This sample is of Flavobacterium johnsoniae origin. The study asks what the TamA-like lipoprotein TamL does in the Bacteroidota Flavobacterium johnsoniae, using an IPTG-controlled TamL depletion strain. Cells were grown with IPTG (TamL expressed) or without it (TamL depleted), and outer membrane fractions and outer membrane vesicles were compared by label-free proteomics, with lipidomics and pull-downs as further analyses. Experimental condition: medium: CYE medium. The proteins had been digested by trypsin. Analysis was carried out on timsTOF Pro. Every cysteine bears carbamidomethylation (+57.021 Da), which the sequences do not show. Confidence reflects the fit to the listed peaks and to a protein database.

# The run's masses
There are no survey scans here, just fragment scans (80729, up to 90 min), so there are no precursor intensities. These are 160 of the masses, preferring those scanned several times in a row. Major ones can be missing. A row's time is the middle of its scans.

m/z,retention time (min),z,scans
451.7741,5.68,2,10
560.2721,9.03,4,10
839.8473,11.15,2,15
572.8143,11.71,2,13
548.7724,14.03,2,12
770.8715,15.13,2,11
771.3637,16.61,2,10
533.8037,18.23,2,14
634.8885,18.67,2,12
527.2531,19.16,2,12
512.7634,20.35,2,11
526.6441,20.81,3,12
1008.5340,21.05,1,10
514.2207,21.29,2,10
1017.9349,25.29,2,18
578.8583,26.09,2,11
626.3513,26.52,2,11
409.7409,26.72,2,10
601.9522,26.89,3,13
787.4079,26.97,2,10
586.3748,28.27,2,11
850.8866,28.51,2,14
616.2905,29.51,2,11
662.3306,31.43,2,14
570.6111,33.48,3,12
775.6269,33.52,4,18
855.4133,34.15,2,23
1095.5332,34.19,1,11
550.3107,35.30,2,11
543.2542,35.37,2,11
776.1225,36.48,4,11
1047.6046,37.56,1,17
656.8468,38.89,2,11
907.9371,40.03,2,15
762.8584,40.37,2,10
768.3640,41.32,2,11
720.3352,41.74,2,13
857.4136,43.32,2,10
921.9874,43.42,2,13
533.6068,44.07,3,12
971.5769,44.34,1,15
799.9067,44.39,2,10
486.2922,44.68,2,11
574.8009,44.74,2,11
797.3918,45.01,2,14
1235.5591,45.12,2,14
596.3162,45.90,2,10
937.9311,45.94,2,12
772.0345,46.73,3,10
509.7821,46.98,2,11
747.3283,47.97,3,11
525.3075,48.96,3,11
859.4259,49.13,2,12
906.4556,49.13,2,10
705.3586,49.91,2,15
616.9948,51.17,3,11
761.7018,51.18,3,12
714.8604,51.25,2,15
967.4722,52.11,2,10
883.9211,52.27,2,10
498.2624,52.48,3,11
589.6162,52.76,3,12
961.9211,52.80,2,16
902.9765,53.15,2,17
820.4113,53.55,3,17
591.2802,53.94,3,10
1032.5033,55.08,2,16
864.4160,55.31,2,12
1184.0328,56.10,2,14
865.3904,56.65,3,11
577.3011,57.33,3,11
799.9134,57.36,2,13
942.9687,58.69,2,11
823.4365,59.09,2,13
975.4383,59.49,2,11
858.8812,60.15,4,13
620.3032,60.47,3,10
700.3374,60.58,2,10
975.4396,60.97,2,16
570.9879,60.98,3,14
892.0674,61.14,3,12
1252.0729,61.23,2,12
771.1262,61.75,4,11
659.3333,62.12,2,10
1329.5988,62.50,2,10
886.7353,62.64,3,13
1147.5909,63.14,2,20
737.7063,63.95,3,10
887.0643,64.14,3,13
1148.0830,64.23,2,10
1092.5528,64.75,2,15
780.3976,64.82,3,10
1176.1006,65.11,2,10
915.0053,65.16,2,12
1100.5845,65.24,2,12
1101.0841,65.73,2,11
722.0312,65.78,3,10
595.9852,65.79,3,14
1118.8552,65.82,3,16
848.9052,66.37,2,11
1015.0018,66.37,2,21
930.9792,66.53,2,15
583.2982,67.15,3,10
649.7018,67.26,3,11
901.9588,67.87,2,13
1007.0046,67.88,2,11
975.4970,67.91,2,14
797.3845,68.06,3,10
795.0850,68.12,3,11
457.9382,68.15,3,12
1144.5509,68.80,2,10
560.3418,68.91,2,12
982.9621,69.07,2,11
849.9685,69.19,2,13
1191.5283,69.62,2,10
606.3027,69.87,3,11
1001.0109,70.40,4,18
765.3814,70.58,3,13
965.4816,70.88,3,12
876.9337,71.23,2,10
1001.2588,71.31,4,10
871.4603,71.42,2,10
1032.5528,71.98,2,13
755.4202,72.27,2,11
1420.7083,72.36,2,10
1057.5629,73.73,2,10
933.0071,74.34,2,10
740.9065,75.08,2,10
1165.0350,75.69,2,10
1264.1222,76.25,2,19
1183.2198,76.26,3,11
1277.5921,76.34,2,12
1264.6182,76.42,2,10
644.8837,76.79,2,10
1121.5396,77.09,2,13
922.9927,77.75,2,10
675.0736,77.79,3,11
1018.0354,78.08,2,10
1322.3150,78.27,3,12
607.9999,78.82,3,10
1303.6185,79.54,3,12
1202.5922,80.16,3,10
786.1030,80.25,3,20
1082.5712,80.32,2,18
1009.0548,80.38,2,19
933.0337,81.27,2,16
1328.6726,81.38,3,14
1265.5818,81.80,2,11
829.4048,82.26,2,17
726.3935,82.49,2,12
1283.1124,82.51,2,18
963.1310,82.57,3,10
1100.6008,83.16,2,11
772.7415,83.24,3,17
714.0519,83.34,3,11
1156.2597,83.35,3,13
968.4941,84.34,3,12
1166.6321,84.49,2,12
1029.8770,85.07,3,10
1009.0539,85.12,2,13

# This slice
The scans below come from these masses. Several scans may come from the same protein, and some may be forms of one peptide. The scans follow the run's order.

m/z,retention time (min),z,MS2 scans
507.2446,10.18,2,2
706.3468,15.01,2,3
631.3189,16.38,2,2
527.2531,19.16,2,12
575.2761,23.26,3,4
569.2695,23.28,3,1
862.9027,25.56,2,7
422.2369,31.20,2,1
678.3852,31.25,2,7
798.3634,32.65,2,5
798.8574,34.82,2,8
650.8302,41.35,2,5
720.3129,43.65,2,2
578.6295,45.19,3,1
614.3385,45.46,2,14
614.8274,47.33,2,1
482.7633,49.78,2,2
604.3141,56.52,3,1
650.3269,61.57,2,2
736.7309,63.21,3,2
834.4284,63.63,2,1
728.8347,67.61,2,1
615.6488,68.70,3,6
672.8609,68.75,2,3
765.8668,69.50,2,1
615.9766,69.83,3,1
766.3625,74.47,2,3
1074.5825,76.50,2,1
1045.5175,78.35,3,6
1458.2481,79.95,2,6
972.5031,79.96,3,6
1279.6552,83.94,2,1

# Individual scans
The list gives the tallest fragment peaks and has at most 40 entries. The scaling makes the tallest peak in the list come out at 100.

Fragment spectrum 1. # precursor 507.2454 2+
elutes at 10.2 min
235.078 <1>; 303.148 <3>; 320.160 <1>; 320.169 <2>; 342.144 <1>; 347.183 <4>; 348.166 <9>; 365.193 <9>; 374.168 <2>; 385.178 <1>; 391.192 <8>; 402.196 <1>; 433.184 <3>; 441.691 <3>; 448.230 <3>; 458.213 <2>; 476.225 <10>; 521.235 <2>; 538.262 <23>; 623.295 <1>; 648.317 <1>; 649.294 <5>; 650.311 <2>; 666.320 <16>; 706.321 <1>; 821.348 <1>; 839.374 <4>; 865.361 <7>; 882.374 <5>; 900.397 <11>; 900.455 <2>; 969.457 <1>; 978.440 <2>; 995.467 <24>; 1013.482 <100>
Matched peaks:
ion	m/z
y3 +TDR	391.192
y4 +F	538.262
y5 +Q	666.320
y6++ +H	402.196
y7 +N[-17.0265]	900.397
b3 +LN[-17.0265]H	348.166
b4 +Q	476.225
b5 +F	623.295
b7 +TD	839.374
y3-NH3	374.168
y4-NH3	521.235
y5-H2O	648.317
y5-NH3	649.294
y7-H2O	882.374
y7-H2O++	441.691
b4-H2O	458.213
b5-H2O++	303.148
b7-H2O	821.348
a3	320.169
a4	448.230
precursor	1013.482
Call: LN[-17.0265]HQFTDR
Certainty: 0.75
Could also be: anything else, 0.25
Protein: SusC-like TonB-dependent receptor (Fjoh_0403, A5FMY7), if the peptide is right

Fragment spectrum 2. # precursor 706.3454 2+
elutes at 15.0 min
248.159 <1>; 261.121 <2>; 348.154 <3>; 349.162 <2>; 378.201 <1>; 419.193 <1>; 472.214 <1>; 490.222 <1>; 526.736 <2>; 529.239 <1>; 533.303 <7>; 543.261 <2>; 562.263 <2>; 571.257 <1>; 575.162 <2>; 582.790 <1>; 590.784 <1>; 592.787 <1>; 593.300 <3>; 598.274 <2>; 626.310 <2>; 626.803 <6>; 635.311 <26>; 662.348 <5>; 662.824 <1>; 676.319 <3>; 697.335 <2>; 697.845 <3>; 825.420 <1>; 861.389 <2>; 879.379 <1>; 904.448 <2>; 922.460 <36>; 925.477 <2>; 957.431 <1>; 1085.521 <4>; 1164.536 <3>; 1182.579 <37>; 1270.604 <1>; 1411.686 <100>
Matched peaks:
ion	m/z
y2 +TK	248.159
y4 +RE	533.303
y5 +E	662.348
y6 +Y	825.420
y7 +P	922.460
y8 +Y	1085.521
y8++	543.261
y9 +P	1182.579
y10++ +S	635.311
b5	490.222
b8 +PYE	879.379
b10 +RE	1164.536
y7-H2O	904.448
y9-H2O++	582.790
y10-H2O++	626.310
y10-NH3++	626.803
b5-H2O	472.214
b8-H2O	861.389
precursor-H2O++	697.335
precursor-NH3++	697.845
precursor	1411.686
internal PY	261.121
internal SPY	348.154
internal ASPY	419.193
Call: AASPYPYERETK
Certainty: 0.99
Protein: SusC-like TonB-dependent receptor (Fjoh_0403, A5FMY7)

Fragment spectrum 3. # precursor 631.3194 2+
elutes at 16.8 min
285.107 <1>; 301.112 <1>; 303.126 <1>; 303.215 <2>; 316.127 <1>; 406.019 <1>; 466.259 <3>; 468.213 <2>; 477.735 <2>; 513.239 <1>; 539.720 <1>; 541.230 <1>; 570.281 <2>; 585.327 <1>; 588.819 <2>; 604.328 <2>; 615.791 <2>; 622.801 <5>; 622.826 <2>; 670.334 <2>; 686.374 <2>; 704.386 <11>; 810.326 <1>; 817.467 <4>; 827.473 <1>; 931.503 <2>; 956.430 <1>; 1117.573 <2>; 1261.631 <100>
Matched peaks:
ion	m/z
y2 +RK	303.215
y5 +TWN	704.386
y6 +I	817.467
y7 +N	931.503
y7++	466.259
y9 +GE	1117.573
y4-H2O	585.327
y5-H2O	686.374
b6-NH3	541.230
precursor-NH3++	622.801
precursor	1261.631
internal GEN	301.112
Call: SGGENITWNRK
Certainty: 0.99
Protein: SusC-like TonB-dependent receptor (Fjoh_0403, A5FMY7)

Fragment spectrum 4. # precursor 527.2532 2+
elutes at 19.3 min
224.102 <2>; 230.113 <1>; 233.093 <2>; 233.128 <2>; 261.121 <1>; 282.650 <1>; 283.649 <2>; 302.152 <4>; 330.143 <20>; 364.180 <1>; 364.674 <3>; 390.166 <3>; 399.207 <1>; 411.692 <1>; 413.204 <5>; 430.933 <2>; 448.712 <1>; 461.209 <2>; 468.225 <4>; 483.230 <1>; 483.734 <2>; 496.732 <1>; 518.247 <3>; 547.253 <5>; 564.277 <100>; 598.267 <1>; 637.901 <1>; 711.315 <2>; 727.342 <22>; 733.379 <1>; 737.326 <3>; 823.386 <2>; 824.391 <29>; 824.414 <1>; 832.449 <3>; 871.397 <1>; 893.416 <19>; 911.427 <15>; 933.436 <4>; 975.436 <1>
Relative to scan 2, this peptide measures about 358.18 Da lighter. Moved by the same mass: that scan's y7 to 564.277 (y4 here), y8 to 727.342 (y5 here), y9 to 824.391 (y6 here).
Matched peaks:
ion	m/z
y4	564.277
y5 +Y	727.342
y5++	364.180
y6 +P	824.391
y7 +S	911.427
b3 +AAS	230.113
y4-NH3	547.253
y7-H2O	893.416
y8-NH3++	483.230
precursor-H2O++	518.247
internal PY-CO	233.128
internal PY	261.121
internal PYE	390.166
Call: AASPYPYER
Certainty: 0.99
Protein: SusC-like TonB-dependent receptor (Fjoh_0403, A5FMY7)

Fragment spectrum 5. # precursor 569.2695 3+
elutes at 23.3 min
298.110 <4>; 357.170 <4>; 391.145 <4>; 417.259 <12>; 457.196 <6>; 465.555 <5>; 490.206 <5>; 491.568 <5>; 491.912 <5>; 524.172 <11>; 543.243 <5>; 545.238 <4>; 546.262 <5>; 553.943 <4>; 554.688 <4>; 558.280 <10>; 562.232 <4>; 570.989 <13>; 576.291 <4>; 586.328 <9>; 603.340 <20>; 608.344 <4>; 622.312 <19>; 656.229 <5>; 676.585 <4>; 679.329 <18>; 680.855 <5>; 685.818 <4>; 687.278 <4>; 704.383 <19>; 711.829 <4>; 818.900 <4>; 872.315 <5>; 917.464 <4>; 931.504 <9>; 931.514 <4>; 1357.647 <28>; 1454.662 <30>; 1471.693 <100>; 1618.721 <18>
Matched peaks:
ion	m/z
y3 +NRK	417.259
y4 +W	603.340
y5 +T	704.383
y7 +NI	931.514
y11++	622.312
y12 +N	1357.647
y12++	679.329
y13 +N	1471.693
y13-NH3	1454.662
b9-NH3	872.315
internal TWNR	558.280
Call: AYNNS[-18.0106]GGENITWNRK
Certainty: 0.55
Could also be: AYNNSGGE[-18.0106]NITWNRK, 0.35
Same sequence; the site is what is uncertain.
Protein: SusC-like TonB-dependent receptor (Fjoh_0403, A5FMY7)

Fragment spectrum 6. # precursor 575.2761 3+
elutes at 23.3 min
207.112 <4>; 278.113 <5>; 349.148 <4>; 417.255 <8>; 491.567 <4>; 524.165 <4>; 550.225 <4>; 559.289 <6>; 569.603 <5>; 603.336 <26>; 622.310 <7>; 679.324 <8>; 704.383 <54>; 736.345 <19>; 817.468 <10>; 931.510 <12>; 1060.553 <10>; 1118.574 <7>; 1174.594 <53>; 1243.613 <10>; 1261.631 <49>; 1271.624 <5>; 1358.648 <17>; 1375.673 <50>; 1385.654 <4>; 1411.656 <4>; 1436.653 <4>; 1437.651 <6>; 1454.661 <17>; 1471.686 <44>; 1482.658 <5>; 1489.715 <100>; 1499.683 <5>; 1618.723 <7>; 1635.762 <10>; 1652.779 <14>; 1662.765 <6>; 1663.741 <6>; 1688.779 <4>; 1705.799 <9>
Against scan 3, this peptide measures about 462.18 Da heavier. The peaks in common include that scan's y5, y6 and y7.
Matched peaks:
ion	m/z
y3 +NRK	417.255
y4 +W	603.336
y5 +T	704.383
y6 +I	817.468
y7 +N	931.510
y8 +E	1060.553
y9++ +G	559.289
y10 +G	1174.594
y11 +S	1261.631
y12 +N	1375.673
y13 +N	1489.715
y14 +Y	1652.779
b3 +AYN	349.148
b5 +NS	550.225
y11-H2O	1243.613
y11-H2O++	622.310
y12-NH3	1358.648
y14-NH3	1635.762
a2	207.112
precursor-NH3+++	569.603
internal YN	278.113
Call: AYNNSGGENITWNRK
Certainty: 0.99
Protein: SusC-like TonB-dependent receptor (Fjoh_0403, A5FMY7)

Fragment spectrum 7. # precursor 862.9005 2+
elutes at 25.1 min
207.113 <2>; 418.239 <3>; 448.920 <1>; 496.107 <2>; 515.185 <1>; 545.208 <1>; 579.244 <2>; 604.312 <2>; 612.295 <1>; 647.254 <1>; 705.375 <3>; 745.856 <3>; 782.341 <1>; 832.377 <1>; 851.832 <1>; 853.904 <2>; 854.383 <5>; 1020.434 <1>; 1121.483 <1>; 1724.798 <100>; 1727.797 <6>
Against scan 6, the neutral mass is about 0.98 Da heavier. Moved by the same mass: that scan's y3 to 418.239, y4 to 604.312, y5 to 705.375.
Matched peaks:
ion	m/z
y3 +N[+0.9840]RK	418.239
y4 +W	604.312
y5 +T	705.375
y13++	745.856
b10	1020.434
b11 +T	1121.483
b7-NH3	647.254
a2	207.113
precursor-H2O++	853.904
precursor-NH3++	854.383
precursor	1724.798
Call: AYNNSGGENITWN[+0.9840]RK
Certainty: 0.65
Could also be: AYNNSGGENITWNR[+0.9840]K, 0.10; anything else, 0.25
Same sequence; the site is what is uncertain.
Protein: SusC-like TonB-dependent receptor (Fjoh_0403, A5FMY7), if the peptide is right

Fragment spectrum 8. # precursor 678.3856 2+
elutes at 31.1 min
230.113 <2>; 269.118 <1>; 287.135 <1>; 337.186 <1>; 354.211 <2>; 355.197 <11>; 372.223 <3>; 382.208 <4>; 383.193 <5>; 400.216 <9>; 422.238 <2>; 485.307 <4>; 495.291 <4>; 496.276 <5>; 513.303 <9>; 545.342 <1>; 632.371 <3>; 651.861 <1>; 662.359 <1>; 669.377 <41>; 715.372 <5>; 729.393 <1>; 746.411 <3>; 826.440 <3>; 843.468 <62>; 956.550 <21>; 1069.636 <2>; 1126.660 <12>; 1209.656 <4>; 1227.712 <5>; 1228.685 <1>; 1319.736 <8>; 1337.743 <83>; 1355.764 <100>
Matched peaks:
ion	m/z
y4	545.342
y5 +S	632.371
y6 +N	746.411
y7 +P	843.468
y7++	422.238
y8 +L	956.550
y9 +I	1069.636
y10 +G	1126.660
y11 +T	1227.712
b2 +QT	230.113
b3 +G	287.135
b4 +I	400.216
b5 +L	513.303
b11	1209.656
y6-NH3	729.393
y7-NH3	826.440
b4-H2O	382.208
b4-NH3	383.193
b5-H2O	495.291
b5-NH3	496.276
a4	372.223
a5	485.307
precursor-H2O++	669.377
precursor	1355.764
Call: QTGILPNSELRK
Certainty: 0.99
Protein: SusC-like TonB-dependent receptor (Fjoh_0403, A5FMY7)

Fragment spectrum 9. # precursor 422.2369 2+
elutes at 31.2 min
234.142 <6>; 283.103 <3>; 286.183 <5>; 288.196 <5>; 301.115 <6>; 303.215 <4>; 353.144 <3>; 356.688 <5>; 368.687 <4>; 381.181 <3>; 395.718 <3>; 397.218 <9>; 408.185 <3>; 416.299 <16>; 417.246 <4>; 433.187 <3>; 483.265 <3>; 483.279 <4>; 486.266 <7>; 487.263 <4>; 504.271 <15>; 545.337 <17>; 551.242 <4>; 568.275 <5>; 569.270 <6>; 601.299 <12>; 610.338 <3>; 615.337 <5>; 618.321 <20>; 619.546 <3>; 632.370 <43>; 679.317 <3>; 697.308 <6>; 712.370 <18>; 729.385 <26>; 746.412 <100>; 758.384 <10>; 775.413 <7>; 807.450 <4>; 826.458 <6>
Relative to scan 8, the neutral mass is about 512.30 Da lighter. Shared peaks include that scan's y4, y5 and y6.
Matched peaks:
ion	m/z
y2 +RK	303.215
y3 +L	416.299
y4 +E	545.337
y5 +S	632.370
y6 +N	746.412
y2-NH3	286.183
y5-NH3	615.337
y6-NH3	729.385
internal SELR	486.266
Call: PNSELRK
Certainty: 0.99
Protein: SusC-like TonB-dependent receptor (Fjoh_0403, A5FMY7)

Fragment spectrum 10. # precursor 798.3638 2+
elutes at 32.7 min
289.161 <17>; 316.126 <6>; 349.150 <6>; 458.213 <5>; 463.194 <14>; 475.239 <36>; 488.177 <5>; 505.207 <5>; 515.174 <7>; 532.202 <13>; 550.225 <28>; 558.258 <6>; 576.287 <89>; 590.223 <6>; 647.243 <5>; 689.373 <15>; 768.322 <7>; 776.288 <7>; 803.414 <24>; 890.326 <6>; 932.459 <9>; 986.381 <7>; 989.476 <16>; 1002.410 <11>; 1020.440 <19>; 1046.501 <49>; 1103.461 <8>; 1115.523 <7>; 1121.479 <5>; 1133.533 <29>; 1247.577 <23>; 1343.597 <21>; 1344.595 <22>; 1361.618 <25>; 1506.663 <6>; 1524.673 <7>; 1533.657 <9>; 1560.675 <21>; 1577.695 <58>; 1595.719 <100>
Against scan 6, this peptide measures about 128.09 Da lighter. Shared peaks include scan 6's b3 and b5. Moved by the same mass: that scan's y3 to 289.161 (y2 here), y4 to 475.239 (y3 here), y5 to 576.287 (y4 here), y6 to 689.373 (y5 here), y7 to 803.414 (y6 here).
Matched peaks:
ion	m/z
y2 +NR	289.161
y3 +W	475.239
y4 +T	576.287
y5 +I	689.373
y6 +N	803.414
y7 +E	932.459
y8 +G	989.476
y9 +G	1046.501
y10 +S	1133.533
y11 +N	1247.577
y12 +N	1361.618
y13 +Y	1524.673
b3 +AYN	349.150
b4 +N	463.194
b5 +S	550.225
b10	1020.440
b11 +T	1121.479
y3-NH3	458.213
y10-H2O	1115.523
y12-H2O	1343.597
y12-NH3	1344.595
y13-H2O	1506.663
b6-NH3	590.223
b7-NH3	647.243
b8-NH3	776.288
b9-NH3	890.326
precursor	1595.719
internal NNS	316.126
Call: AYNNSGGENITWNR
Certainty: 0.99
Protein: SusC-like TonB-dependent receptor (Fjoh_0403, A5FMY7)

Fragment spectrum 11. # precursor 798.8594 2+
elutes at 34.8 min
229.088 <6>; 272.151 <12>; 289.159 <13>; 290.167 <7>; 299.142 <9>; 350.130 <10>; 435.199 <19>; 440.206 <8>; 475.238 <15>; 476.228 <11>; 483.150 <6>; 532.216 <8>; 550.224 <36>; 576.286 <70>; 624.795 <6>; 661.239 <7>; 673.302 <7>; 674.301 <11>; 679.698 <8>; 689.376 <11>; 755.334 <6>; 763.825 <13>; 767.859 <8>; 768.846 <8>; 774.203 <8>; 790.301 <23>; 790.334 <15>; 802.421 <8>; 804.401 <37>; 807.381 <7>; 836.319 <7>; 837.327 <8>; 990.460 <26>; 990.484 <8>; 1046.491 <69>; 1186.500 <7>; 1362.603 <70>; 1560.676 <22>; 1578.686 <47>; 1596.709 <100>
Against scan 10, this peptide measures about 0.99 Da heavier. Shared peaks include that scan's b5, y2, y3, y4 and y5. Shifted by that mass: that scan's y6 to 804.401, y8 to 990.460, y12 to 1362.603.
Matched peaks:
ion	m/z
y2 +NR	289.159
y3 +W	475.238
y4 +T	576.286
y5 +I	689.376
y6 +N[+0.9840]	804.401
y8 +GE	990.460
y11++ +NSG	624.795
y12 +N	1362.603
b5	550.224
y12-NH3++	673.302
b5-H2O	532.216
precursor-NH3++	790.334
precursor	1596.709
Call: AYNNSGGEN[+0.9840]ITWNR
Certainty: 0.98
Protein: SusC-like TonB-dependent receptor (Fjoh_0403, A5FMY7)

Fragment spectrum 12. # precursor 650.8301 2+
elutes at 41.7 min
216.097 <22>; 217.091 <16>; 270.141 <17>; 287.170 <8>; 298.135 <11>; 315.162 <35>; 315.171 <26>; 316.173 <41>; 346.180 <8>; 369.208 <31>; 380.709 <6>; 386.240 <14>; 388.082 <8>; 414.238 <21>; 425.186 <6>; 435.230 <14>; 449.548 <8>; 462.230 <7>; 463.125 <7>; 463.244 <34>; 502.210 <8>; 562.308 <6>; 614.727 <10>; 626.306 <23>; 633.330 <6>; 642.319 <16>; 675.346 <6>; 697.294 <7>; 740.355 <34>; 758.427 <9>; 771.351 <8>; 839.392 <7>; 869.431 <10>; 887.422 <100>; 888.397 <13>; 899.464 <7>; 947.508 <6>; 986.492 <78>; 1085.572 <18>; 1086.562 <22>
Matched peaks:
ion	m/z
y4	463.244
y5 +Y	626.306
y6 +N	740.355
y7 +F	887.422
y8 +V	986.492
y9 +V	1085.572
b2 +TN	216.097
b3 +V	315.162
b4 +V	414.238
b6 +FN	675.346
y7-H2O	869.431
b3-NH3	298.135
a3	287.170
a4	386.240
precursor-NH3++	642.319
Call: TNVVFNYTNTK
Certainty: 0.98
Protein: SusC-like TonB-dependent receptor (Fjoh_0403, A5FMY7)

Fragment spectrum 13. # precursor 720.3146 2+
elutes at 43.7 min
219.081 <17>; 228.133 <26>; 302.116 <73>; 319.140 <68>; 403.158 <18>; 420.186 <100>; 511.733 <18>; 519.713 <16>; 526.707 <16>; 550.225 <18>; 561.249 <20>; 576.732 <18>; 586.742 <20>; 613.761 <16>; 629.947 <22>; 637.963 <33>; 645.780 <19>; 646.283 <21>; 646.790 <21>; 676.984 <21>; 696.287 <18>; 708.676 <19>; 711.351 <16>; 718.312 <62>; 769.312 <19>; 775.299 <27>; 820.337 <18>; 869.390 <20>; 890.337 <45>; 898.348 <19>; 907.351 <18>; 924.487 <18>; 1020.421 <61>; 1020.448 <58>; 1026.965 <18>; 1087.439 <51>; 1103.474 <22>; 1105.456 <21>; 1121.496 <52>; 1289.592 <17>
Relative to scan 10, this peptide measures about 156.10 Da lighter. Shared peaks include that scan's b5, b10 and b11. Shifted by that mass: scan 10's y3 to 319.140 (y2 here), y4 to 420.186 (y3 here).
Matched peaks:
ion	m/z
y2 +WN	319.140
y3 +T	420.186
b5	550.225
b9	907.351
b10 +I	1020.448
b11 +T	1121.496
y2-NH3	302.116
y3-NH3	403.158
b8-H2O	775.299
b9-NH3	890.337
b11-H2O	1103.474
internal NI	228.133
Call: AYNNSGGENITWN
Certainty: 0.85
Could also be: anything else, 0.15
Protein: SusC-like TonB-dependent receptor (Fjoh_0403, A5FMY7)

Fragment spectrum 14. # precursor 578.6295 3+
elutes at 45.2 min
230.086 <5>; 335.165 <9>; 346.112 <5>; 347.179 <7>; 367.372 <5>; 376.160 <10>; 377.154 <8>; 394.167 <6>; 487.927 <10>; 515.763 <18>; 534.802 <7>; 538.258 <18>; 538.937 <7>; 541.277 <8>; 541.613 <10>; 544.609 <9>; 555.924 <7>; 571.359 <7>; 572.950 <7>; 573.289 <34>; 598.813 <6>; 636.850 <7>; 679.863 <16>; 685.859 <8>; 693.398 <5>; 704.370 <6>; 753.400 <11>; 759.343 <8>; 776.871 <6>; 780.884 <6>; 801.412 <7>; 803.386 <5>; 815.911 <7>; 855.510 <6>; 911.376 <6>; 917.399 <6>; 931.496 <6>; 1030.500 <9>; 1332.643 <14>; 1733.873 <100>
Matched peaks:
ion	m/z
y4	538.258
y6 +HQ	803.386
y8 +LN	1030.500
y8++	515.763
y11++ +SLK	679.863
y12++ +F	753.400
b3 +NNF	376.160
b6 +SLK	704.370
b8 +LN	931.496
b10++ +HQ	598.813
y13-H2O++	801.412
precursor-NH3+++	572.950
precursor	1733.873
Call: NNFSLKLNHQFTDR
Certainty: 0.90
Protein: SusC-like TonB-dependent receptor (Fjoh_0403, A5FMY7)

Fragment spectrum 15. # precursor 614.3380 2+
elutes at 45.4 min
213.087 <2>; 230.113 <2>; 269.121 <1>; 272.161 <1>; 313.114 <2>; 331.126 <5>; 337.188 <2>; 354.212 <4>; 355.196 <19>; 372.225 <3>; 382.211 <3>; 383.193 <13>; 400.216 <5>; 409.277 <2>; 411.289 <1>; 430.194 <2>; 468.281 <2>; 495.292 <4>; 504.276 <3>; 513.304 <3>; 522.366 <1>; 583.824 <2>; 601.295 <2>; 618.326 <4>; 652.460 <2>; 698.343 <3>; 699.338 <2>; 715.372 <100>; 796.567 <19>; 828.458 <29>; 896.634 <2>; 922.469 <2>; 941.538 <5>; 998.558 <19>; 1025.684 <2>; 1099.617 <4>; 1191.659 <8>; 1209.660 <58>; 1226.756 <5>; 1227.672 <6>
Compared with scan 8, this peptide measures about 128.10 Da lighter. Recurring here: scan 8's b2, b4 and b5. Shifted by that mass: that scan's y5 to 504.276 (y4 here), y6 to 618.326 (y5 here), y7 to 715.372 (y6 here), y8 to 828.458 (y7 here), y9 to 941.538 (y8 here).
Matched peaks:
ion	m/z
y4	504.276
y5 +N	618.326
y6 +P	715.372
y7 +L	828.458
y8 +I	941.538
y9 +G	998.558
y10 +T	1099.617
b2 +QT	230.113
b4 +GI	400.216
b5 +L	513.304
y5-NH3	601.295
y6-NH3	698.343
b2-NH3	213.087
b3-H2O	269.121
b4-H2O	382.211
b4-NH3	383.193
b5-H2O	495.292
b9-H2O	922.469
a4	372.225
precursor	1227.672
internal TGI	272.161
internal NSE-H2O	313.114
internal NSE	331.126
Call: QTGILPNSELR
Certainty: 0.99
Protein: SusC-like TonB-dependent receptor (Fjoh_0403, A5FMY7)

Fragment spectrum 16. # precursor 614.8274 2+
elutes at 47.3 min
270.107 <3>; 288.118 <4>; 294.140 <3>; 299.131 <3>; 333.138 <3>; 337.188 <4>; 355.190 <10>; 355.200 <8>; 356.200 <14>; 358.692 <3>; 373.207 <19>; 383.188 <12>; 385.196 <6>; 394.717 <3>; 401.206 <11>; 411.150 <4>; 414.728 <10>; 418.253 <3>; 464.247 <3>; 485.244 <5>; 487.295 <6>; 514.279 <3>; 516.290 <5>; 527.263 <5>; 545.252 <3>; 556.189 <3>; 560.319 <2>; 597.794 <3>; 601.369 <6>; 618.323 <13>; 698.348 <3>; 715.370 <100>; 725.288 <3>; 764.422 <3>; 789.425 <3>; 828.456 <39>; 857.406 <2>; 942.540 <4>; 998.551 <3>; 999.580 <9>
Relative to scan 15, this peptide measures about 0.98 Da heavier. Shared peaks include scan 15's y5, y6, y7 and y9. Moved by the same mass: scan 15's b5 to 514.279.
Matched peaks:
ion	m/z
y5	618.323
y6 +P	715.370
y7 +L	828.456
y7++	414.728
y9 +GI	998.551
b3 +Q[+0.9840]TG	288.118
b4 +I	401.206
b5 +L	514.279
y6-NH3	698.348
b3-H2O	270.107
b4-H2O	383.188
a4	373.207
internal PNS	299.131
Call: Q[+0.9840]TGILPNSELR
Certainty: 0.98
Protein: SusC-like TonB-dependent receptor (Fjoh_0403, A5FMY7)

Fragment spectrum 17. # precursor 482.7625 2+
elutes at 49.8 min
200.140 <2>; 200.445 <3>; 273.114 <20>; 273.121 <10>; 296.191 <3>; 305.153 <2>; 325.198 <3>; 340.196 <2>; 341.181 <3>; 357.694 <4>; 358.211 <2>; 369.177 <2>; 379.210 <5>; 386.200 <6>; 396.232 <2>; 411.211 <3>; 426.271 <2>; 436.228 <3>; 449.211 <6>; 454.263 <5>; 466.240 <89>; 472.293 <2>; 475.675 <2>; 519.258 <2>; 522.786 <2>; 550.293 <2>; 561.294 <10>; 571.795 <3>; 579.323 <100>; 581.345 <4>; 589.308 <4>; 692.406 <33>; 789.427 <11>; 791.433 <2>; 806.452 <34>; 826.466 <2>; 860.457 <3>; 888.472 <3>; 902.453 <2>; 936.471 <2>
Matched peaks:
ion	m/z
y3 +GFR	379.210
y4 +S	466.240
y5 +I	579.323
y6 +L	692.406
y7 +N	806.452
b3 +SAN	273.121
b4 +L	386.200
y4-NH3	449.211
y7-NH3	789.427
y8-NH3	860.457
b4-NH3	369.177
a4	358.211
Call: SANLISGFR
Certainty: 0.99
Protein: SusC-like TonB-dependent receptor (Fjoh_0403, A5FMY7)

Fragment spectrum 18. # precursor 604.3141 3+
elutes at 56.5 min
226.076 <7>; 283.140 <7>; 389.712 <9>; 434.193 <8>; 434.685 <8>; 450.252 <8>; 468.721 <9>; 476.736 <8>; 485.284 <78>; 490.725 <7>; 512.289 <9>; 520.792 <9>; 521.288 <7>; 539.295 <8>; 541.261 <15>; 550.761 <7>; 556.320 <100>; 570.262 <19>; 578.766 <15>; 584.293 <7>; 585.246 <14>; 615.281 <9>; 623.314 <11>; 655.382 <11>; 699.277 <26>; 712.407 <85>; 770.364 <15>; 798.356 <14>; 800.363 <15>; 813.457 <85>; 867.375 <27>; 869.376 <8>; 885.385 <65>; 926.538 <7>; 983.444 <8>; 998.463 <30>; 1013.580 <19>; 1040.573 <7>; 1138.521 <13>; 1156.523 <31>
Matched peaks:
ion	m/z
y5	485.284
y6 +A	556.320
y7 +V	655.382
y8 +G	712.407
y9 +T	813.457
y10 +L	926.538
y11 +S	1013.580
b5	585.246
b6 +N	699.277
b7 +V	798.356
b8 +S	885.385
b9 +L	998.463
b11 +TG	1156.523
b11++	578.766
y6-NH3	539.295
b8-H2O	867.375
b8-H2O++	434.193
b8-NH3++	434.685
b9-H2O++	490.725
b10-H2O++	541.261
b11-H2O	1138.521
b11-NH3++	570.262
Call: HNFGENVSLTGVAGGT[-18.0106]IR
Certainty: 0.85
Could also be: anything else, 0.15
Protein: SusC-like TonB-dependent receptor (Fjoh_0403, A5FMY7)

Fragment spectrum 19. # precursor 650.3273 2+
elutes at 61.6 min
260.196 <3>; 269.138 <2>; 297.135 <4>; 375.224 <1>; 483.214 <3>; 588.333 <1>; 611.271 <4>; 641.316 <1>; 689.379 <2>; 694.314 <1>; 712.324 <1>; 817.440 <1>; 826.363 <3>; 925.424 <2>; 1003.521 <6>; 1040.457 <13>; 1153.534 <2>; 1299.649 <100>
Matched peaks: none made
Call: none found

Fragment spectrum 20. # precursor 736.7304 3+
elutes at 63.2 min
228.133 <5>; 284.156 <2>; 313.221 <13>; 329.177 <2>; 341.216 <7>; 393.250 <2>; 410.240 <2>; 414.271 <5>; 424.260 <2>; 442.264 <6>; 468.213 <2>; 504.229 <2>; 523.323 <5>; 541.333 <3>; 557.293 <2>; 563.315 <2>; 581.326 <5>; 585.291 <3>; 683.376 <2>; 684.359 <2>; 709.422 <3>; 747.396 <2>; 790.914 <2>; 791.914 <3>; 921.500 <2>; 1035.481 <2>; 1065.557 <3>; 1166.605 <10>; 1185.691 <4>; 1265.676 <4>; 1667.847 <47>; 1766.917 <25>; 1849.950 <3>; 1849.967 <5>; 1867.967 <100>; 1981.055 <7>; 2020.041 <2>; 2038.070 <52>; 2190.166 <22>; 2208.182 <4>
Matched peaks:
ion	m/z
y3 +FVK	393.250
y5 +ST	581.326
y6 +K	709.422
y8 +PD	921.500
y10 +GS	1065.557
y11 +T	1166.605
y12 +V	1265.676
y14++ +EV	747.396
y15++ +S	790.914
y16 +S	1667.847
y17 +V	1766.917
y18 +T	1867.967
y19 +I	1981.055
y20 +G	2038.070
b3 +GLG	228.133
b4 +I	341.216
b5 +T	442.264
b6 +V	541.333
y5-H2O	563.315
y18-H2O	1849.950
y20-H2O	2020.041
b5-H2O	424.260
b6-H2O	523.323
a4	313.221
a5	414.271
precursor	2208.182
Call: GLGITVSSEVVTGSPDKSTFVK
Certainty: 0.99
Protein: SusC-like TonB-dependent receptor (Fjoh_0403, A5FMY7)

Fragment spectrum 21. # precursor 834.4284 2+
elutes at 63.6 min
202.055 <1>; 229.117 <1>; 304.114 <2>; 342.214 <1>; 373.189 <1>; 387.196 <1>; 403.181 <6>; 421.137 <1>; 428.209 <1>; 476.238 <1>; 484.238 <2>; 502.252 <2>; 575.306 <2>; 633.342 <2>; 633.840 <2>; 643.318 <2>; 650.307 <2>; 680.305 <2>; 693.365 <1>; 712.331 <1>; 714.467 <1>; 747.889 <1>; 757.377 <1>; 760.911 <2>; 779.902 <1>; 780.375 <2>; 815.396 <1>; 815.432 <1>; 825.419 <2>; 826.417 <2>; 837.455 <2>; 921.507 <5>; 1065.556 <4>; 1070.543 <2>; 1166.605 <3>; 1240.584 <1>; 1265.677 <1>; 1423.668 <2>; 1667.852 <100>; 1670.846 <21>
Against scan 20, the neutral mass is about 540.33 Da lighter. Shared peaks include that scan's y8, y10, y11 and y12.
Matched peaks:
ion	m/z
y8	921.507
y10 +GS	1065.556
y11 +T	1166.605
y12 +V	1265.677
y12++	633.342
b3 +SSE	304.114
b4 +V	403.181
b5 +V	502.252
b5-H2O	484.238
precursor-H2O++	825.419
precursor	1667.852
y12++ 13C	633.840
Call: SSEVVTGSPDKSTFVK
Certainty: 0.90
Protein: SusC-like TonB-dependent receptor (Fjoh_0403, A5FMY7)

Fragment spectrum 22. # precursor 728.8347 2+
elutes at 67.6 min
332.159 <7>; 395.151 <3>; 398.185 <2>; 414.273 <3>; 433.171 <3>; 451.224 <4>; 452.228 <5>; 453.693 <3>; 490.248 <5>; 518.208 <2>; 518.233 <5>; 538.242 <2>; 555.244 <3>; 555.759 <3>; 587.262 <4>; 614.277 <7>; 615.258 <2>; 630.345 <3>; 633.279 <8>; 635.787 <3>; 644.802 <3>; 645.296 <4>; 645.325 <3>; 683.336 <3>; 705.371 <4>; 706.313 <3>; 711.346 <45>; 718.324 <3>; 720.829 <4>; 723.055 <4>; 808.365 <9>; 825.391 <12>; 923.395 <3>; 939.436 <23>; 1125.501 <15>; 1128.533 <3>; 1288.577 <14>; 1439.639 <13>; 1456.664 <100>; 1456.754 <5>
Matched peaks:
ion	m/z
y3 +FER	451.224
y5 +PY	711.346
y6 +N	825.391
y7 +N	939.436
y8 +W	1125.501
y9 +Y	1288.577
y9++	644.802
b3 +PAY	332.159
b4 +W	518.233
y6-NH3	808.365
y9-H2O++	635.787
b5-H2O	614.277
b5-NH3	615.258
a4	490.248
precursor	1456.664
Call: PAYWNNPYFER
Certainty: 0.99
Protein: SusC-like TonB-dependent receptor (Fjoh_0403, A5FMY7)

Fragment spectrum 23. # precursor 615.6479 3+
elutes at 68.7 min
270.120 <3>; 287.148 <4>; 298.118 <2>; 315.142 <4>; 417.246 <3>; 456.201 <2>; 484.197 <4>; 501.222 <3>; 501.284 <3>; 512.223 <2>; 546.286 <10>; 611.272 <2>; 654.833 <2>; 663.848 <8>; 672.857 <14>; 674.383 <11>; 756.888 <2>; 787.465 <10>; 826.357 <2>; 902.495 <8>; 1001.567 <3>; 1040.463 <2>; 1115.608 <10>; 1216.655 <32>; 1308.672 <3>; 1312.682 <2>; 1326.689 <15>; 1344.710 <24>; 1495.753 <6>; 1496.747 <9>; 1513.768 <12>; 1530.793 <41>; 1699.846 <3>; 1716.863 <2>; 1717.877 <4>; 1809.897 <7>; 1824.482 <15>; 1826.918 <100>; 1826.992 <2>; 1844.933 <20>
Matched peaks:
ion	m/z
y3 +LER	417.246
y4 +E	546.286
y5 +K	674.383
y6 +I	787.465
y7 +D	902.495
y8 +V	1001.567
y8++	501.284
y9 +N	1115.608
y10 +T	1216.655
y11 +Q	1344.710
y11++	672.857
y12 +W	1530.793
y13 +W	1716.863
b2 +QW	315.142
b3 +W	501.222
y11-H2O	1326.689
y11-H2O++	663.848
y12-NH3	1513.768
y12-H2O++	756.888
y13-NH3	1699.846
b2-NH3	298.118
b3-NH3	484.197
b4-H2O	611.272
b6-H2O	826.357
b8-H2O	1040.463
a2	287.148
precursor	1844.933
y13 13C	1717.877
Call: QWWQTNVDIKELER
Certainty: 0.99
Protein: SusC-like TonB-dependent receptor (Fjoh_0403, A5FMY7)

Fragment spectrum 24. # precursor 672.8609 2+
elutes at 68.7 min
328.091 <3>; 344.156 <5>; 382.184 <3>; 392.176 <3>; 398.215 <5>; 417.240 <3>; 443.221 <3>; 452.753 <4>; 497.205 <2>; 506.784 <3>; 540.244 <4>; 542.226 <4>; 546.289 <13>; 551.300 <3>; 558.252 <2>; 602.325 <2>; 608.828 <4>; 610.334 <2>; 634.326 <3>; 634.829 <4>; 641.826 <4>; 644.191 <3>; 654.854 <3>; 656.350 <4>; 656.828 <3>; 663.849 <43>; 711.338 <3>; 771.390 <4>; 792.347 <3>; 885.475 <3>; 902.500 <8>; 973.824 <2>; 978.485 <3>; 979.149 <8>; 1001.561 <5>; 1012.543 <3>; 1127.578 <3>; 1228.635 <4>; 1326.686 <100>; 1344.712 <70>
Against scan 23, the neutral mass is about 500.21 Da lighter. Shared peaks include that scan's y3, y4, y7 and y8.
Matched peaks:
ion	m/z
y3 +LER	417.240
y4 +E	546.289
y7 +DIK	902.500
y8 +V	1001.561
y10++ +TN	608.828
b3 +QTN	344.156
b4 +V	443.221
b5 +D	558.252
y7-NH3	885.475
b5-H2O	540.244
precursor-H2O++	663.849
precursor	1344.712
Call: QTNVDIKELER
Certainty: 0.99
Protein: SusC-like TonB-dependent receptor (Fjoh_0403, A5FMY7)

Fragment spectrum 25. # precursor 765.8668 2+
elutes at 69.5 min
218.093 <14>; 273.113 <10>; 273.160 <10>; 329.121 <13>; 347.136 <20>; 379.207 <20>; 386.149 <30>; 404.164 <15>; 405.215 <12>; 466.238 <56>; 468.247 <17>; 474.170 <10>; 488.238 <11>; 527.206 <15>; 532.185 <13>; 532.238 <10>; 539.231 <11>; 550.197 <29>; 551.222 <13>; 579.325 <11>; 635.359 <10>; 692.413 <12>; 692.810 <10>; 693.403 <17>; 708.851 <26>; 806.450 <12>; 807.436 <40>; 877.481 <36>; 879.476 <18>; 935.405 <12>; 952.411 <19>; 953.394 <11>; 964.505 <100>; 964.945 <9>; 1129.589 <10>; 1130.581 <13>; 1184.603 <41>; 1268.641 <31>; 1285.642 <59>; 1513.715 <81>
Compared with scan 17, the neutral mass is about 566.21 Da heavier. Recurring here: that scan's y3, y4, y5, y6 and y7. Shifted by that mass: scan 17's b4 to 952.411 (b9 here).
Matched peaks:
ion	m/z
y3 +GFR	379.207
y4 +S	466.238
y5 +I	579.325
y6 +L	692.413
y7 +N	806.450
y8 +A	877.481
y9 +S	964.505
y11 +GY	1184.603
y12 +T	1285.642
y13++ +M	708.851
b3 +NMT	347.136
b4 +G	404.164
b9	952.411
y12-NH3	1268.641
b3-H2O	329.121
b4-H2O	386.149
b5-NH3	550.197
b9-NH3	935.405
a2	218.093
Call: NMTGYSANLISGFR
Certainty: 0.90
Protein: SusC-like TonB-dependent receptor (Fjoh_0403, A5FMY7)

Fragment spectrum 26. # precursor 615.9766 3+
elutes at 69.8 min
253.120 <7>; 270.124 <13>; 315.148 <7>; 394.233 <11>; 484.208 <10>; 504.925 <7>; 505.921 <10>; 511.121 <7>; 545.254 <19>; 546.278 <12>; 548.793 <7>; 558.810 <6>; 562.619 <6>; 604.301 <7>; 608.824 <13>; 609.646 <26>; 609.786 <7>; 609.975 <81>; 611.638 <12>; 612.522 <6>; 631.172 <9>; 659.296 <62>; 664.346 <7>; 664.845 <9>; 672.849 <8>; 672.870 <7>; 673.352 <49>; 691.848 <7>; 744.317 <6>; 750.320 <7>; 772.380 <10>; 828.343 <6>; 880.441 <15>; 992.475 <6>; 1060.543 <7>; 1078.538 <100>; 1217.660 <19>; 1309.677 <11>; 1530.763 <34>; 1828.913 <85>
Matched peaks:
ion	m/z
y4	546.278
y6++ +IK	394.233
y9++ +N[+0.9840]VD	558.810
y10 +T	1217.660
y11++ +Q	673.352
b2 +QW	315.148
y11-H2O++	664.346
y11-NH3++	664.845
b6-NH3	828.343
precursor-H2O+++	609.975
Call: QWWQTN[+0.9840]VDIKELER
Certainty: 0.40
Could also be: QWWQ[+0.9840]TNVDIKELER, 0.15; anything else, 0.45
Same sequence; the site is what is uncertain.
Protein: SusC-like TonB-dependent receptor (Fjoh_0403, A5FMY7), if the peptide is right

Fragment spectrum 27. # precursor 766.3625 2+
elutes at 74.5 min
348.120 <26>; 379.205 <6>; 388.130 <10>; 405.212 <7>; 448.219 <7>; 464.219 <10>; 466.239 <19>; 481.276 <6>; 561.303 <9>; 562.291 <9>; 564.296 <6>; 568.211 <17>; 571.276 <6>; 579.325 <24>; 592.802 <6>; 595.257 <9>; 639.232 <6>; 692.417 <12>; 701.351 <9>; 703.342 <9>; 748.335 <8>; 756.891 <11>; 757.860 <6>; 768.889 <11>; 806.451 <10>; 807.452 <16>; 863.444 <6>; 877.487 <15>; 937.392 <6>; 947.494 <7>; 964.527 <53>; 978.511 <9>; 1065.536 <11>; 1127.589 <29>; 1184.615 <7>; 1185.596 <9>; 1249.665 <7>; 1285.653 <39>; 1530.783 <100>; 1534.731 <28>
Against scan 25, this peptide measures about 0.99 Da heavier. Recurring here: that scan's y4, y5, y6, y7, y8, y9, y11 and y12. Moved by the same mass: scan 25's b3 to 348.120.
Matched peaks:
ion	m/z
y3 +GFR	379.205
y4 +S	466.239
y5 +I	579.325
y6 +L	692.417
y7 +N	806.451
y8 +A	877.487
y9 +S	964.527
y10 +Y	1127.589
y10++	564.296
y11 +G	1184.615
y11++	592.802
y12 +T	1285.653
b3 +N[+0.9840]MT	348.120
b5 +GY	568.211
y5-H2O	561.303
y5-NH3	562.291
y9-NH3	947.494
precursor-NH3++	757.860
internal ISGF	405.212
Call: N[+0.9840]MTGYSANLISGFR
Certainty: 0.95
Protein: SusC-like TonB-dependent receptor (Fjoh_0403, A5FMY7)

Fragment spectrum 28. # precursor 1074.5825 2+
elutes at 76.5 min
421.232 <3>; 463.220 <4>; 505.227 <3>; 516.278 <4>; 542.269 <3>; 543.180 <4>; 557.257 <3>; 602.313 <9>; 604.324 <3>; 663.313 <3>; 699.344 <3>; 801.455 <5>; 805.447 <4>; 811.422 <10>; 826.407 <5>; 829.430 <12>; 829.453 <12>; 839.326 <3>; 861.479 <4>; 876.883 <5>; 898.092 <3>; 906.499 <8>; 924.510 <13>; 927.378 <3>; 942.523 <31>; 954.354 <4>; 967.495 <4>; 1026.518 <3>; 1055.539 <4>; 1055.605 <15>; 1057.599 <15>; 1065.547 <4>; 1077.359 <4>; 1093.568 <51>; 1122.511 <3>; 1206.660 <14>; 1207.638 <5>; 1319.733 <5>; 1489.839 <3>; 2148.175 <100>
Matched peaks:
ion	m/z
y4	463.220
y7 +YSL	826.407
y10 +PGI	1093.568
y11 +I	1206.660
y12 +I	1319.733
y14 +GL	1489.839
b6	602.313
b9 +GGL	829.430
b10 +I	942.523
b11 +I	1055.605
y16-NH3++	829.453
b8-NH3	699.344
b9-H2O	811.422
b10-H2O	924.510
precursor	2148.175
Call: ITASTQGGLIIPGIYSLSNSR
Certainty: 0.90
Protein: SusC-like TonB-dependent receptor (Fjoh_0403, A5FMY7)

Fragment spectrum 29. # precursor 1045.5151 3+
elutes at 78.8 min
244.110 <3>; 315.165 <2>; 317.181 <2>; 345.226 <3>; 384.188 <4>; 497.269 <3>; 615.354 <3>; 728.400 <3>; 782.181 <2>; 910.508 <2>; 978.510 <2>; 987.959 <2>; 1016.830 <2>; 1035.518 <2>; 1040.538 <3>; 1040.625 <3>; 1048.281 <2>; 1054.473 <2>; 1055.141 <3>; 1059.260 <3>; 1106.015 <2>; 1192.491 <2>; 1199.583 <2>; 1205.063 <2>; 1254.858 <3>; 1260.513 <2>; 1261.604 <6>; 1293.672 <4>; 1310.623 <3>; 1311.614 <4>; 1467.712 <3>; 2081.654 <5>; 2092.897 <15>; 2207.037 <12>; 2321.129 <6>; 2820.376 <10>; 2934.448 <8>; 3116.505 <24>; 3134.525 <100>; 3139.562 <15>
Matched peaks:
ion	m/z
y19	2207.037
y23++	1310.623
y25 +SL	2820.376
b3 +NSL	315.165
b7	728.400
b4-H2O	384.188
b5-H2O	497.269
b9-H2O	910.508
precursor	3134.525
Call: NSLSLVNSISFEDANDKSNIVFNYTNTK
Certainty: 0.30
Could also be: NSLSLVNSISFEDGNEKTNVVFNYTNTK, 0.30; anything else, 0.40
Another sequence also explains some of the peaks.
Protein: a variant or close relative of SusC-like TonB-dependent receptor (Fjoh_0403, A5FMY7), if the peptide is right

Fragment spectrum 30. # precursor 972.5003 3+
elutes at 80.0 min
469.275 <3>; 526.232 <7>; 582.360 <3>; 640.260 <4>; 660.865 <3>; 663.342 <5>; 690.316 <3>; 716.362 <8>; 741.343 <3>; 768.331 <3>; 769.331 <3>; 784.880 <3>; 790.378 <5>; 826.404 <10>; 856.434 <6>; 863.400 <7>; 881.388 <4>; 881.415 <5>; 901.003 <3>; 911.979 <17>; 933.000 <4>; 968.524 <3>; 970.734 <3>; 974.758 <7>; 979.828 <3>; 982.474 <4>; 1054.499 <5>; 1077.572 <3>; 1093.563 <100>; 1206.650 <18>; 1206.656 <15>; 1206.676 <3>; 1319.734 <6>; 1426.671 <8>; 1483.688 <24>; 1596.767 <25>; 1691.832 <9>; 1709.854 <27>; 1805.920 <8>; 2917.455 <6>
Relative to scan 28, the neutral mass is about 767.33 Da heavier. Shared peaks include that scan's y7, y10, y11 and y12. Shifted by that mass: scan 28's b9 to 1596.767 (b15 here), b10 to 1709.854 (b16 here).
Matched peaks:
ion	m/z
y6	663.342
y7 +Y	826.404
y10 +PGI	1093.563
y11 +I	1206.650
y12 +I	1319.734
b4	526.232
b6 +NQ	768.331
b7 +I	881.415
b8 +T	982.474
b13	1426.671
b14 +G	1483.688
b15 +L	1596.767
b16 +I	1709.854
b7-H2O	863.400
b16-H2O	1691.832
b17-NH3	1805.920
Call: NTYFNQITASTQGGLIIPGIYSLSNSR
Certainty: 0.90
Protein: SusC-like TonB-dependent receptor (Fjoh_0403, A5FMY7)

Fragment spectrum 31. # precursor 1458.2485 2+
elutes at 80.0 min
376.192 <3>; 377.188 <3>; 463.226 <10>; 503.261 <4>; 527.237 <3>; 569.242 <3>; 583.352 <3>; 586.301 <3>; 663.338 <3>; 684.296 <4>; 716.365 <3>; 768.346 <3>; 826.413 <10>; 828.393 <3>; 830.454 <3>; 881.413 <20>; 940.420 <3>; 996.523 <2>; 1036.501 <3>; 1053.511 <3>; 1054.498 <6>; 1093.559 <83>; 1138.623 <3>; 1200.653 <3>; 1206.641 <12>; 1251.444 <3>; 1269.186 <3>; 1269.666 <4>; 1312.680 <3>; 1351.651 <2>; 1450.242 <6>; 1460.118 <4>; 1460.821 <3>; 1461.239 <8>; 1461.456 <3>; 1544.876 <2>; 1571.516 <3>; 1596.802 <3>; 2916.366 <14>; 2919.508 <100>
Same neutral mass as scan 30, at another charge and at about the same time. The peaks in common include scan 30's b6, b7, y6, y7, y10 and y11.
Matched peaks:
ion	m/z
y3 +NSR	376.192
y4 +S	463.226
y6 +SL	663.338
y7 +Y	826.413
y9 +GI	996.523
y10 +P	1093.559
y11 +I	1206.641
y22++	1138.623
y24++ +FN	1269.186
b6	768.346
b7 +I	881.413
b9 +TA	1053.511
b12-H2O	1351.651
internal FNQI	503.261
Call: NTYFNQITASTQGGLIIPGIYSLSNSR
Certainty: 0.90
Protein: SusC-like TonB-dependent receptor (Fjoh_0403, A5FMY7)

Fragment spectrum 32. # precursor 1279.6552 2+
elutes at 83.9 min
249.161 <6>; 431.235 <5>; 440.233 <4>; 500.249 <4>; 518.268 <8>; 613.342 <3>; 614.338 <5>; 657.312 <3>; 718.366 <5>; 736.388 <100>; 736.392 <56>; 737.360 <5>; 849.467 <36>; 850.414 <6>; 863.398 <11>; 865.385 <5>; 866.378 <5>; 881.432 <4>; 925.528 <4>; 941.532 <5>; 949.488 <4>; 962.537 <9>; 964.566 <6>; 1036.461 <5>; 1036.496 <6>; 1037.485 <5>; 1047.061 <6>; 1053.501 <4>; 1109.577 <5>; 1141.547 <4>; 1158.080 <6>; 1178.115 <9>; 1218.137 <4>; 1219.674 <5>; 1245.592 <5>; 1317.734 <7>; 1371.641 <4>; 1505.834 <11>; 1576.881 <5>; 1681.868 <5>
Against scan 30, the neutral mass is about 357.18 Da lighter. Recurring here: scan 30's b7. Shifted by that mass: scan 30's y10 to 736.388 (y7 here), y11 to 849.467 (y8 here), y12 to 962.537 (y9 here).
Matched peaks:
ion	m/z
y7	736.388
y8 +I	849.467
y9 +I	962.537
y13	1317.734
y15 +ST	1505.834
y16 +A	1576.881
b7	881.432
b9 +TA	1053.501
y7-H2O	718.366
b7-H2O	863.398
b9-NH3	1036.461
Call: NTYFNQITASTQGGLIIPGIYSLS
Certainty: 0.90
Protein: SusC-like TonB-dependent receptor (Fjoh_0403, A5FMY7)

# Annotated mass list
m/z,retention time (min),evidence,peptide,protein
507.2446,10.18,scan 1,LN[-17.0265]HQFTDR (uncertain),"SusC-like TonB-dependent receptor (A5FMY7), if the peptide is right"
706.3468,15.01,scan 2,AASPYPYERETK,SusC-like TonB-dependent receptor (A5FMY7)
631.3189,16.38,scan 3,SGGENITWNRK,SusC-like TonB-dependent receptor (A5FMY7)
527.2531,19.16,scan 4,AASPYPYER,SusC-like TonB-dependent receptor (A5FMY7)
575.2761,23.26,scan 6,AYNNSGGENITWNRK,SusC-like TonB-dependent receptor (A5FMY7)
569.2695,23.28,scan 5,AYNNS[-18.0106]GGENITWNRK (site uncertain),SusC-like TonB-dependent receptor (A5FMY7)
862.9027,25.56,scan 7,AYNNSGGENITWN[+0.9840]RK (uncertain),"SusC-like TonB-dependent receptor (A5FMY7), if the peptide is right"
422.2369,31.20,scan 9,PNSELRK,SusC-like TonB-dependent receptor (A5FMY7)
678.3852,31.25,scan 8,QTGILPNSELRK,SusC-like TonB-dependent receptor (A5FMY7)
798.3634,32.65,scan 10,AYNNSGGENITWNR,SusC-like TonB-dependent receptor (A5FMY7)
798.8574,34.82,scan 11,AYNNSGGEN[+0.9840]ITWNR,SusC-like TonB-dependent receptor (A5FMY7)
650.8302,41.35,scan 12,TNVVFNYTNTK,SusC-like TonB-dependent receptor (A5FMY7)
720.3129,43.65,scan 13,AYNNSGGENITWN,SusC-like TonB-dependent receptor (A5FMY7)
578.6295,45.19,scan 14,NNFSLKLNHQFTDR,SusC-like TonB-dependent receptor (A5FMY7)
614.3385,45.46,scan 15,QTGILPNSELR,SusC-like TonB-dependent receptor (A5FMY7)
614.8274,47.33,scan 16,Q[+0.9840]TGILPNSELR,SusC-like TonB-dependent receptor (A5FMY7)
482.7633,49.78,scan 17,SANLISGFR,SusC-like TonB-dependent receptor (A5FMY7)
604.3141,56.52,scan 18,HNFGENVSLTGVAGGT[-18.0106]IR,SusC-like TonB-dependent receptor (A5FMY7)
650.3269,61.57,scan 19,unknown,-
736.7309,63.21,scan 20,GLGITVSSEVVTGSPDKSTFVK,SusC-like TonB-dependent receptor (A5FMY7)
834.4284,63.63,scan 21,SSEVVTGSPDKSTFVK,SusC-like TonB-dependent receptor (A5FMY7)
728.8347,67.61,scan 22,PAYWNNPYFER,SusC-like TonB-dependent receptor (A5FMY7)
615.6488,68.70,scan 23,QWWQTNVDIKELER,SusC-like TonB-dependent receptor (A5FMY7)
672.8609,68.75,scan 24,QTNVDIKELER,SusC-like TonB-dependent receptor (A5FMY7)
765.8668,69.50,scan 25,NMTGYSANLISGFR,SusC-like TonB-dependent receptor (A5FMY7)
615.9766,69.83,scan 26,QWWQTN[+0.9840]VDIKELER (only a guess),"SusC-like TonB-dependent receptor (A5FMY7), if the peptide is right"
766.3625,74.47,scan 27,N[+0.9840]MTGYSANLISGFR,SusC-like TonB-dependent receptor (A5FMY7)
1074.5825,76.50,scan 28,ITASTQGGLIIPGIYSLSNSR,SusC-like TonB-dependent receptor (A5FMY7)
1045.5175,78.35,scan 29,NSLSLVNSISFEDANDKSNIVFNYTNTK (only a guess),"a variant or close relative of SusC-like TonB-dependent receptor (A5FMY7), if the peptide is right"
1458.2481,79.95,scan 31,NTYFNQITASTQGGLIIPGIYSLSNSR,SusC-like TonB-dependent receptor (A5FMY7)
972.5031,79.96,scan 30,NTYFNQITASTQGGLIIPGIYSLSNSR,SusC-like TonB-dependent receptor (A5FMY7)
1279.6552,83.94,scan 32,NTYFNQITASTQGGLIIPGIYSLS,SusC-like TonB-dependent receptor (A5FMY7)

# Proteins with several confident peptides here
- Scans 2, 3, 4, 5, 6, 8, 9, 10, 11, 12, 13, 14, 15, 16, 17, 18, 20, 21, 22, 23, 24, 25, 27, 28, 30, 31 and 32: 22 peptides of SusC-like TonB-dependent receptor (Fjoh_0403, A5FMY7). These scans cover residues 258-279, 376-412, 430-472, 479-489 and 574-630 of its 1083 residues. Scans 1, 7, 26 and 29 may belong here too.